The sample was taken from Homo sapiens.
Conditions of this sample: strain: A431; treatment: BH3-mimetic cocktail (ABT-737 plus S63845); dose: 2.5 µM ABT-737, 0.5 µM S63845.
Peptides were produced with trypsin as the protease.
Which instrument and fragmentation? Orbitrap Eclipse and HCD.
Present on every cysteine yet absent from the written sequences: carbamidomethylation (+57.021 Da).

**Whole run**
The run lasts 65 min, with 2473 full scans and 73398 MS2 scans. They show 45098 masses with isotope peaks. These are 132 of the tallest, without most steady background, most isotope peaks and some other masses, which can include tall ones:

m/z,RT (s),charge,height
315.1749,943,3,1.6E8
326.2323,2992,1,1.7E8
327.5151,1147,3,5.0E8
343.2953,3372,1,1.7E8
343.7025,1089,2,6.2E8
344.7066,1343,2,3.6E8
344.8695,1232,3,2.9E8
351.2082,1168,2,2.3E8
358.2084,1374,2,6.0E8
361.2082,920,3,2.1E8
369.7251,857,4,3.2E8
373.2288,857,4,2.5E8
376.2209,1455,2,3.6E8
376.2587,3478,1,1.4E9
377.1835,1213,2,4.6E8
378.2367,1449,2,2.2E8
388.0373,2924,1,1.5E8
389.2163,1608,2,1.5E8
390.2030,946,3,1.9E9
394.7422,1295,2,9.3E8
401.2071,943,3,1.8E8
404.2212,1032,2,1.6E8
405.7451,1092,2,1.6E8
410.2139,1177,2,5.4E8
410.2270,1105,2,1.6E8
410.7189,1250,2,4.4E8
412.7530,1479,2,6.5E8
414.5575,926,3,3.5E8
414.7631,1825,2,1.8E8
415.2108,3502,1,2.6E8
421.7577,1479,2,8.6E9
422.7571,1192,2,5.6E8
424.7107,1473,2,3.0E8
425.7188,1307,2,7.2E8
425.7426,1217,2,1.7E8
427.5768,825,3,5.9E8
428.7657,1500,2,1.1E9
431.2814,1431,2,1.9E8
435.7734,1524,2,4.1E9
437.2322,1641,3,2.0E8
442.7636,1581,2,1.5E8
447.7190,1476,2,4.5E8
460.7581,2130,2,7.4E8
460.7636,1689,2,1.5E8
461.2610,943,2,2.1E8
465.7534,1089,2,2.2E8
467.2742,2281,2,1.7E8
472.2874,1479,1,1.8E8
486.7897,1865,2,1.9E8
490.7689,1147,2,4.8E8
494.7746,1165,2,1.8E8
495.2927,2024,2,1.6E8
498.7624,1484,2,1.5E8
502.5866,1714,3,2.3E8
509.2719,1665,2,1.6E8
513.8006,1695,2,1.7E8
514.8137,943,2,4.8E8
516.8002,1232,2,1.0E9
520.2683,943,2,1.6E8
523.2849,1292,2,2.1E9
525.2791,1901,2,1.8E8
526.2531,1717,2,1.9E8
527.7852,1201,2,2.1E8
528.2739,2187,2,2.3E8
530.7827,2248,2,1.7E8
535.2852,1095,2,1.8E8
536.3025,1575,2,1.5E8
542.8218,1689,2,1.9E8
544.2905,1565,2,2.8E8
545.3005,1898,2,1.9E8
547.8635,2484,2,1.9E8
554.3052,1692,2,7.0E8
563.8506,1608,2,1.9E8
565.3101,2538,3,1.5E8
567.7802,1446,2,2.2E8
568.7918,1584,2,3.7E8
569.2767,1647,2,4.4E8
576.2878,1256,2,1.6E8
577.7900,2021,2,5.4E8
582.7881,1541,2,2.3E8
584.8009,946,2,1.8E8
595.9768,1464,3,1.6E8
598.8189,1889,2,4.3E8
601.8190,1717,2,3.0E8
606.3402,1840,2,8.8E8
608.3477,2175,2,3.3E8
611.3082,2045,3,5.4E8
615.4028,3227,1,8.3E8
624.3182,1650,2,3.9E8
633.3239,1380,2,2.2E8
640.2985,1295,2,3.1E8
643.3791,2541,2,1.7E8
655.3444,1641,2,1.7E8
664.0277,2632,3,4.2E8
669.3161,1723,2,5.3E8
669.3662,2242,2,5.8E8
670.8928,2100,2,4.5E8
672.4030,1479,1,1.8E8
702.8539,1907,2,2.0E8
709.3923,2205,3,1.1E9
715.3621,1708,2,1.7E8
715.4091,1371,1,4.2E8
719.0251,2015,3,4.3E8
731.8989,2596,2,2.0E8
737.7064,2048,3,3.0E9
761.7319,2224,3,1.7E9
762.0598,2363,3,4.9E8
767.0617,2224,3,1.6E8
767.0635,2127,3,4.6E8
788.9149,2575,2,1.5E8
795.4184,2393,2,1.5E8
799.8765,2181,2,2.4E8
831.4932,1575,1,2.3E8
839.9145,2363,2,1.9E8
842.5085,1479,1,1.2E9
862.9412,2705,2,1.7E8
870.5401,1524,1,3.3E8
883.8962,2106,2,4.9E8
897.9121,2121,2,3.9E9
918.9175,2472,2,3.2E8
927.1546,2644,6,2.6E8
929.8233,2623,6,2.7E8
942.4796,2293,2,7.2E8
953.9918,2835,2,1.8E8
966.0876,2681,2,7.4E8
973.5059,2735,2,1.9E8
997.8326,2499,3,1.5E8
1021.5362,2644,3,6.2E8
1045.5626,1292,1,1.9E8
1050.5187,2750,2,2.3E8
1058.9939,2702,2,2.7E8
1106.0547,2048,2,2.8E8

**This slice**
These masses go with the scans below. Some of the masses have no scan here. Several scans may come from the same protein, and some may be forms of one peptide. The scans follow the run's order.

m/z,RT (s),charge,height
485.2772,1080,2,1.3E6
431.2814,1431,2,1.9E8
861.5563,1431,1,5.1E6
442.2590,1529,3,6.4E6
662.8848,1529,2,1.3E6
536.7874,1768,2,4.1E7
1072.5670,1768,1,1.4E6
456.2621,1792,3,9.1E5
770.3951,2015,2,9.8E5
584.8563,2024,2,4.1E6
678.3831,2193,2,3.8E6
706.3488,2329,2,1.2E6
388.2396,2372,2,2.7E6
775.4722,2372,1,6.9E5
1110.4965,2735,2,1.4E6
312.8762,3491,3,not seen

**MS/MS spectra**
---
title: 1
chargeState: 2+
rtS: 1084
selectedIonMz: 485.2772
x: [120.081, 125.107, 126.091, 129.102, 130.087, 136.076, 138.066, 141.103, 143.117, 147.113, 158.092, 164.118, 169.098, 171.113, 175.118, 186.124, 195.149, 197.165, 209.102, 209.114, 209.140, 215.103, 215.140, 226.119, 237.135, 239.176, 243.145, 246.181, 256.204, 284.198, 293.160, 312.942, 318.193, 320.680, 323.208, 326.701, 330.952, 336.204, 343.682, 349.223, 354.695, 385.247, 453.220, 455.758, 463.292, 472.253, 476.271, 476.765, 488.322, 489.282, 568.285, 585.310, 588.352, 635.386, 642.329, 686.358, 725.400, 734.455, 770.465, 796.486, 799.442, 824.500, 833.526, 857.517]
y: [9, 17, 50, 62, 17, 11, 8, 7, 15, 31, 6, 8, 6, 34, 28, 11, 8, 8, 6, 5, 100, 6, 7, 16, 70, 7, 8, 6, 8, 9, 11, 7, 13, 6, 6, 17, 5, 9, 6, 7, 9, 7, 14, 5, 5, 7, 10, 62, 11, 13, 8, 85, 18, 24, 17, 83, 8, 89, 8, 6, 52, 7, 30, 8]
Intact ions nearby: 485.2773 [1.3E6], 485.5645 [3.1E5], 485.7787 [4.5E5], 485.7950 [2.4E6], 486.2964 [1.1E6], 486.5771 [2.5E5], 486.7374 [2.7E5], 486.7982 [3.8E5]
Matches:
- (+42.01)-KLTPQGQR [85%]
Protein: Small ribosomal subunit protein eS19 (RPS19, P39019)
Matched peaks: y5 585.31; y6 686.36; parent-NH3²⁺ 476.77; y7 799.44; b1 171.11; y1 175.12; a1 143.12; y5²⁺ 293.16; parent-H2O²⁺ 476.27; b2 284.20; y5-NH3 568.29; a2 256.20; b3 385.25; y1-NH3 158.09; y6²⁺ 343.68

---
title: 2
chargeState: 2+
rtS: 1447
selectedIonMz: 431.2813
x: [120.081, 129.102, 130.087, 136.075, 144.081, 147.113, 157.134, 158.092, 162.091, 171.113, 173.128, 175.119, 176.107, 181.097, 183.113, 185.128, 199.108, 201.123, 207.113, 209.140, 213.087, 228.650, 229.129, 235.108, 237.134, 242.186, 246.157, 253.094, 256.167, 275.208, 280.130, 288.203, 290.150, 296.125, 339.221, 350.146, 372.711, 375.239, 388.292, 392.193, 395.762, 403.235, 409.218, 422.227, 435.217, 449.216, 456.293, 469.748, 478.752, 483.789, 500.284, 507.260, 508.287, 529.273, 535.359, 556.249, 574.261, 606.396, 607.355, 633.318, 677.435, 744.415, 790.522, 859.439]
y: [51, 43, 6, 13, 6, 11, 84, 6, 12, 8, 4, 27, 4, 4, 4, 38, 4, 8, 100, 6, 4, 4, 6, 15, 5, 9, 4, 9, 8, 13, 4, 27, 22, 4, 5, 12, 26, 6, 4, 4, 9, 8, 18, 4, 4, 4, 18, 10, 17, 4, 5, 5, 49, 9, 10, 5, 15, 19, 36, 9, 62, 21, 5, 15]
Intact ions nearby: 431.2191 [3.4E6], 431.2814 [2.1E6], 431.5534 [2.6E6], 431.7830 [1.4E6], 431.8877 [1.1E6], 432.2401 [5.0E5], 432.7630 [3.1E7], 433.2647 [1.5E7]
Matches:
- ALAAFLKK [99%]
Protein: Small ribosomal subunit protein eS19 (RPS19, P39019)
Matched peaks: a2 157.13; y6 677.44; Imm-F 120.08; y1-H2O 129.10; b2 185.13; int. AAF 290.15; y5 606.40; y2 275.21; y1 147.11; y4 535.36; y7²⁺ 395.76; b3 256.17; int. LAAF 403.24; y1-NH3 130.09; y6²⁺ 339.22; y7 790.52; y3 388.29

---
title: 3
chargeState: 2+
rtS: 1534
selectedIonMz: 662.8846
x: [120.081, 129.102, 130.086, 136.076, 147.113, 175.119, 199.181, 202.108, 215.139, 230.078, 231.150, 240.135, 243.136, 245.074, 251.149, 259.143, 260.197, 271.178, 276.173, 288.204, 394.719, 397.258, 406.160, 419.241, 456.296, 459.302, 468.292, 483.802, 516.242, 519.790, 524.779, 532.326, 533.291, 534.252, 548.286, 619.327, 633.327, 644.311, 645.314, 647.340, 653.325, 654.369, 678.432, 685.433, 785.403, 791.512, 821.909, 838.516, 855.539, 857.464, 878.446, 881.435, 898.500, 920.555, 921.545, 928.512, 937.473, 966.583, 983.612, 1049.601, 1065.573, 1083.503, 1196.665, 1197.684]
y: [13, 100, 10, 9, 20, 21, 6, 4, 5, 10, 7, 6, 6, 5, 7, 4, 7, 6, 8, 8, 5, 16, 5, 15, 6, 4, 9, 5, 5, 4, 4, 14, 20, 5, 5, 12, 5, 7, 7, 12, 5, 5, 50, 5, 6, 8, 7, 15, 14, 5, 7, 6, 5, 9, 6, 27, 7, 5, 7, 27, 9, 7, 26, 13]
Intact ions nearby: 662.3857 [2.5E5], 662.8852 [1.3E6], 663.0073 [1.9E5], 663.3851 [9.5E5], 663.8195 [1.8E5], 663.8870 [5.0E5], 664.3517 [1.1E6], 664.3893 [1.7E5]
Matches:
- KFEEIPIAHIK [99%]
Protein: Small ribosomal subunit protein uS11m (MRPS11, P82912)
Matched peaks: y1-H2O 129.10; y6 678.43; b8 928.51; y9 1049.60; y10 1196.67; b9²⁺ 533.29; y1 147.11; y3 397.26; int. PIAH 419.24; int. PIAHI 532.33; Imm-F 120.08; b5 647.34; y1-NH3 130.09; y4 468.29; y8 920.56; b9 1065.57; b2 276.17; y7 791.51; y2 260.20; int. HI 251.15; int. EI 243.14; b4 534.25; b4-H2O 516.24; parent-NH3²⁺ 654.37; int. FEE 406.16; int. EI-CO 215.14; b2-NH3 259.14; b9-NH3²⁺ 524.78

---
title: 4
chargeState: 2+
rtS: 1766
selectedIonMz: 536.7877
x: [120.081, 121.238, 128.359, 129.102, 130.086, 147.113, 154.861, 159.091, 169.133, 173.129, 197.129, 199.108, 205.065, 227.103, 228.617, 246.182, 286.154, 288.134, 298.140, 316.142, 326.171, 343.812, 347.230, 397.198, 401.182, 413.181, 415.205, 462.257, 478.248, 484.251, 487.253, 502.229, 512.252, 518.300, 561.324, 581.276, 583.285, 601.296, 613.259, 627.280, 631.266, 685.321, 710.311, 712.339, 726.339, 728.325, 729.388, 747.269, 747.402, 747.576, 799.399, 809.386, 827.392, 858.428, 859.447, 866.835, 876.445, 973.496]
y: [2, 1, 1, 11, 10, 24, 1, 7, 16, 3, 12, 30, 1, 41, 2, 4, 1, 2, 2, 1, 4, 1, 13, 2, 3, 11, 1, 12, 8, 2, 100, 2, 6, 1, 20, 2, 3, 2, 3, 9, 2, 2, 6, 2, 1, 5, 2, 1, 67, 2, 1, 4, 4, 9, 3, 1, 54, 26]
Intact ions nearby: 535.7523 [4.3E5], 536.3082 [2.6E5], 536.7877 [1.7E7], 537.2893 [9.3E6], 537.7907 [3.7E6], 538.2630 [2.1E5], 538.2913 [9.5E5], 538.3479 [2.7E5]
Matches:
- VPEWVDTVK [99%]
Protein: Small ribosomal subunit protein eS19 (RPS19, P39019)
Matched peaks: y8²⁺ 487.25; y6 747.40; y7 876.45; int. PE 227.10; int. PE-CO 199.11; y8 973.50; y1 147.11; y5 561.32; a2 169.13; y3 347.23; y4 462.26; b2 197.13; int. PEW 413.18; y1-H2O 129.10; y1-NH3 130.09; int. PEWVD 627.28; y7-H2O 858.43; y8-H2O²⁺ 478.25; Imm-W 159.09; b4 512.25; int. PEWVDT 728.33; b7-H2O 809.39; b3 326.17; b7 827.39; y2 246.18; int. WVD 401.18; y6-H2O 729.39; int. WVDT 502.23; int. WV 286.15; a7 799.40; b6 726.34

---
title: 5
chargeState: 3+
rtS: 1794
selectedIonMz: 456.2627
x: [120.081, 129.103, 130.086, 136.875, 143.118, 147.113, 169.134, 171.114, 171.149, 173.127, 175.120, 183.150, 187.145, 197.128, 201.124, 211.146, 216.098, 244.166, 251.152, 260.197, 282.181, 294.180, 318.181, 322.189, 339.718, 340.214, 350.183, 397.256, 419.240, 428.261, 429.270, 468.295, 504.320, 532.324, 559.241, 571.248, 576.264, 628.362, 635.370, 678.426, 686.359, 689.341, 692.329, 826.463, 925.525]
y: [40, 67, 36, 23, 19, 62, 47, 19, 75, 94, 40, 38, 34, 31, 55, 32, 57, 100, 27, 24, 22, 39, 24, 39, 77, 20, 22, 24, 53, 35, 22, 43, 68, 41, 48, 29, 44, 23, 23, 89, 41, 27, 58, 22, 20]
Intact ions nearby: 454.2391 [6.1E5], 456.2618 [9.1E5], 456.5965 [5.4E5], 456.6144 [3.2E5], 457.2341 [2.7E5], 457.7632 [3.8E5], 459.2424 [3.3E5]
Compared with scan 3, this peptide measures about 42.01 Da heavier. The peaks in common include that scan's y1, y2, y3, y4 and y6. Shifted by that mass: scan 3's b2 to 318.18, b4 to 576.26, b5 to 689.34.
Matches:
- (+42.01)-KFEEIPIAHIK [85%]
Protein: Small ribosomal subunit protein uS11m (MRPS11, P82912)
Matched peaks: y6 678.43; y6²⁺ 339.72; y1-H2O 129.10; y1 147.11; int. PIAH 419.24; b4-NH3 559.24; b4 576.26; y4 468.30; int. PIAHI 532.32; Imm-F 120.08; int. IAH 322.19; y1-NH3 130.09; b5 689.34; y3 397.26; b2 318.18; y2 260.20; int. PIA 282.18; a1 143.12; b1 171.11

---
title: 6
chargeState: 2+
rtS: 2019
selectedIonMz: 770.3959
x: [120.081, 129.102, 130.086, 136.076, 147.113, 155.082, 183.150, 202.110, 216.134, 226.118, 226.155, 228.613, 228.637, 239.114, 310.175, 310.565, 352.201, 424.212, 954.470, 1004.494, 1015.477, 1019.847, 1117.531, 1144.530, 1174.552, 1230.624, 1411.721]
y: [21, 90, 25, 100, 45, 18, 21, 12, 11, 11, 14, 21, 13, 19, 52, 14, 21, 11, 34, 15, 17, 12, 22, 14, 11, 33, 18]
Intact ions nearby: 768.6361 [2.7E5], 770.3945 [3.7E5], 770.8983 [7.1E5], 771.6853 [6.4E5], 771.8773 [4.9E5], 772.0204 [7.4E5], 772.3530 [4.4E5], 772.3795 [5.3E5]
Matches:
- KGPLEWQDYIYK [99%]
Protein: Gem-associated protein 6 (GEMIN6, Q8WXD5)
Matched peaks: Imm-Y 136.08; y1-H2O 129.10; y2 310.18; y1 147.11; b8 954.47; b10 1230.62; y1-NH3 130.09; b9 1117.53; int. GP 155.08; y7 1015.48; y8 1144.53

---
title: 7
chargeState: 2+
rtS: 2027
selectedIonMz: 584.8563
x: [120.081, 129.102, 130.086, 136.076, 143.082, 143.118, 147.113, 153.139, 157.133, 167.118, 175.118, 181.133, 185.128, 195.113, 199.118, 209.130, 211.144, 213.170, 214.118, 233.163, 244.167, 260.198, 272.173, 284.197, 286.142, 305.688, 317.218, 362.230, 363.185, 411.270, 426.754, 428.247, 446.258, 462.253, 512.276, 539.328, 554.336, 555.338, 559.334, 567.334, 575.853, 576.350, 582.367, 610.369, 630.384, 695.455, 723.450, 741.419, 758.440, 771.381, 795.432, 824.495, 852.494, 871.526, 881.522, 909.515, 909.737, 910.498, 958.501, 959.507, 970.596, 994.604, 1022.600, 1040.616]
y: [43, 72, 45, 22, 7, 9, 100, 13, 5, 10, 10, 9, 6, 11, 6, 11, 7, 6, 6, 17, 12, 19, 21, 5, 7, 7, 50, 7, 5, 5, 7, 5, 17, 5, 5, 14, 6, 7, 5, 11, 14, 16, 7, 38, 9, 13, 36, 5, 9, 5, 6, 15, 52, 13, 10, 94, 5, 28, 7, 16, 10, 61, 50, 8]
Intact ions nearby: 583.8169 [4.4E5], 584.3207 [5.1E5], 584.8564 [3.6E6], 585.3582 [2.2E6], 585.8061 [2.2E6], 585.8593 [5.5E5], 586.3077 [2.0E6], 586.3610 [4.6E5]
Matches:
- (+42.01)-RVLQALEGLK [90%]
Protein: Small ribosomal subunit protein eS19 (RPS19, P39019)
Matched peaks: y1 147.11; b8 909.52; y1-H2O 129.10; a9 994.60; b7 852.49; y3 317.22; b9 1022.60; y1-NH3 130.09; b5 610.37; b6 723.45; y2 260.20; y4 446.26; parent-NH3²⁺ 576.35; a7 824.50; b4 539.33; parent-H2O²⁺ 575.85; a6 695.46; y8 871.53; a8 881.52; y9 970.60; y6 630.38; y7 758.44; b5²⁺ 305.69; b6²⁺ 362.23; b7²⁺ 426.75; int. AL 185.13; b1 199.12; int. AL-CO 157.13; y7-NH3 741.42; b3 411.27; y4-H2O 428.25

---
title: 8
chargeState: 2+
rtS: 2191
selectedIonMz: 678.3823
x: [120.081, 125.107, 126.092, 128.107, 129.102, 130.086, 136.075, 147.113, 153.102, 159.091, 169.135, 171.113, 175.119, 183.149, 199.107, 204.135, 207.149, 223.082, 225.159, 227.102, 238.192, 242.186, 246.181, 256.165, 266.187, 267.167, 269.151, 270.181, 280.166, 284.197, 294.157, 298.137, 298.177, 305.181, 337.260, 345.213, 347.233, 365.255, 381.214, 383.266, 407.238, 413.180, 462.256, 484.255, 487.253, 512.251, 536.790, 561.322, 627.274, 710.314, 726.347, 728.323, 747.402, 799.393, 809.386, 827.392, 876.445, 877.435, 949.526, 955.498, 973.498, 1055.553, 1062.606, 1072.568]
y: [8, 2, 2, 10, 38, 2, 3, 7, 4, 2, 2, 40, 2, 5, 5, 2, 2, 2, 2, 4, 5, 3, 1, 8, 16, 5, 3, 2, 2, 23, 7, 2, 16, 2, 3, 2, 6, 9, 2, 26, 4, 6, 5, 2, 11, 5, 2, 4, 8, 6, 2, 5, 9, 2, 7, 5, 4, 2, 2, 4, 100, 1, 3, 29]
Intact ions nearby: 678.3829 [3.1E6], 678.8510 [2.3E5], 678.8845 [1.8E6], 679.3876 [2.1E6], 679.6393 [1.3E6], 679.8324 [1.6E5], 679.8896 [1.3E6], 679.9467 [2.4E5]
Relative to scan 4, the neutral mass is about 283.19 Da heavier. Shared peaks include scan 4's y2, y3, y4, y5, y6, y7, y8 and y8²⁺.
Matches:
- (+42.01)-LKVPEWVDTVK [70%]
- LK(+42.01)VPEWVDTVK [15%]
Protein: Small ribosomal subunit protein eS19 (RPS19, P39019)
Matched peaks, assuming the first: y8 973.50; y1-H2O 129.10; y9 1072.57; b3 383.27; b2 284.20; b2-H2O 266.19; y8²⁺ 487.25; a1 128.11; b3-H2O 365.26; y6 747.40; int. PEWVD 627.27; y1 147.11; y3 347.23; int. PEW 413.18; int. PEWVDT 728.32; y4 462.26; b2-NH3 267.17; int. PE-CO 199.11; int. VPEW 512.25; y7 876.45; int. PE 227.10; y5 561.32; y1-NH3 130.09; y9²⁺ 536.79; Imm-W 159.09; b5²⁺ 305.18; y2 246.18

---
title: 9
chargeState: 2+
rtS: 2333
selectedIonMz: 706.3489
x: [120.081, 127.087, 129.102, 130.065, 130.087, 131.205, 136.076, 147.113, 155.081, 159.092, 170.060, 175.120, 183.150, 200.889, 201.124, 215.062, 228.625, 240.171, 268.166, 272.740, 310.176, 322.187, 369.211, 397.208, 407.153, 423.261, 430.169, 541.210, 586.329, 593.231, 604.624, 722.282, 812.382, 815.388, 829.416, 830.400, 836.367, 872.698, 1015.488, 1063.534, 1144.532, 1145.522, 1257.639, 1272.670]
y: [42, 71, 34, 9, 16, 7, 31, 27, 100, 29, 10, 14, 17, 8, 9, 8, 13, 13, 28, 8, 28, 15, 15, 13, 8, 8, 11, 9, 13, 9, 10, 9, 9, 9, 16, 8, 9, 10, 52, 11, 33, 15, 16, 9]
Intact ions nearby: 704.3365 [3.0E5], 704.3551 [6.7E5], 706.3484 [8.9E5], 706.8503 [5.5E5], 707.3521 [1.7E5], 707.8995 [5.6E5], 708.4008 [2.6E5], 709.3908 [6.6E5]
Compared with scan 6, the neutral mass is about 128.09 Da lighter. Shared peaks include that scan's y1, y2, y7 and y8.
Matches:
- GPLEWQDYIYK [99%]
Protein: Gem-associated protein 6 (GEMIN6, Q8WXD5)
Matched peaks: b2 155.08; a2 127.09; y7 1015.49; y1-H2O 129.10; y8 1144.53; Imm-Y 136.08; Imm-W 159.09; b3 268.17; y2 310.18; y1 147.11; y6 829.42; y1-NH3 130.09; a4 369.21; y4 586.33; a3 240.17; b4 397.21; int. WQD 430.17; y6-NH3 812.38; y3 423.26; int. QDY 407.15

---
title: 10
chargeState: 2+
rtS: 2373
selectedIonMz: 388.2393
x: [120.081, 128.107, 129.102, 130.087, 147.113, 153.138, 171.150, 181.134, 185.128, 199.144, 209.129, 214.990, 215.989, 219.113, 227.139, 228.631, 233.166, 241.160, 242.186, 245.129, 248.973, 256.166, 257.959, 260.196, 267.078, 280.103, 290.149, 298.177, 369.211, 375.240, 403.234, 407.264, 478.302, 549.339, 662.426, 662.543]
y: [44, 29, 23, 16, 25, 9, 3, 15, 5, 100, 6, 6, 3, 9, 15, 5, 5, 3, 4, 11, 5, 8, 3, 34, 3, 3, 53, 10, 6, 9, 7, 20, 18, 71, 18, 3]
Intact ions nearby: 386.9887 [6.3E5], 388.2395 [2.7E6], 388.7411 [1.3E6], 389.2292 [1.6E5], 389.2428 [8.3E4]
Matches:
- (+42.01)-ALAAFLK [85%]
Protein: Small ribosomal subunit protein eS19 (RPS19, P39019)
Matched peaks: a2 199.14; y5 549.34; int. AAF 290.15; Imm-F 120.08; y2 260.20; y1 147.11; y1-H2O 129.10; y3 407.26; y4 478.30; y6 662.43; y1-NH3 130.09; b2 227.14; b3 298.18; int. AF 219.11; int. LAA 256.17; int. LAAF 403.23; b2-H2O 209.13; b4 369.21; int. LA 185.13; y2-H2O 242.19

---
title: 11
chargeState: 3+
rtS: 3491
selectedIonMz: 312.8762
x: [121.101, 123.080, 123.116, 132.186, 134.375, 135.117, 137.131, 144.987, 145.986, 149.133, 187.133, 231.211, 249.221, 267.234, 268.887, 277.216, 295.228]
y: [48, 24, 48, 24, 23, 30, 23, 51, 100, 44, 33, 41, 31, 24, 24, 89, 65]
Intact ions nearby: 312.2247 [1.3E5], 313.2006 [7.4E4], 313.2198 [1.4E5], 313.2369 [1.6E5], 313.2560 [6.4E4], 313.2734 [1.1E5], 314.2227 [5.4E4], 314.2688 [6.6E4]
Matches: unidentified

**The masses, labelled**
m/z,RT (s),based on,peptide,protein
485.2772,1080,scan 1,(+42.01)-KLTPQGQR,RPS19
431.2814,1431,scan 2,ALAAFLKK,RPS19
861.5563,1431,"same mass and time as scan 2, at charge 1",ALAAFLKK,RPS19
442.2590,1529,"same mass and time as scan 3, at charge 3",KFEEIPIAHIK,MRPS11
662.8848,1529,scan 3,KFEEIPIAHIK,MRPS11
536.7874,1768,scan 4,VPEWVDTVK,RPS19
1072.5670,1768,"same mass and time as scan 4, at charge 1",VPEWVDTVK,RPS19
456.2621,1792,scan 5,(+42.01)-KFEEIPIAHIK,MRPS11
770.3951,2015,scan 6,KGPLEWQDYIYK,GEMIN6
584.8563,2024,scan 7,(+42.01)-RVLQALEGLK,RPS19
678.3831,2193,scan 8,(+42.01)-LKVPEWVDTVK (site uncertain),RPS19
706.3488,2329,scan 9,GPLEWQDYIYK,GEMIN6
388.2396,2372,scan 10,(+42.01)-ALAAFLK,RPS19
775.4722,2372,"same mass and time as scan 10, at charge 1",(+42.01)-ALAAFLK,RPS19
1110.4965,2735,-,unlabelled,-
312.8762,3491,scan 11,unlabelled,-

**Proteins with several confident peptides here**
- Scans 1, 2, 4, 7, 8 and 10: 6 peptides of Small ribosomal subunit protein eS19 (RPS19, P39019). These scans cover residues 17-24, 28-38, 102-111 and 122-129 of its 145 residues.
- Scans 6 and 9: 2 peptides of Gem-associated protein 6 (GEMIN6, Q8WXD5). These scans cover residues 7-18 of its 167 residues.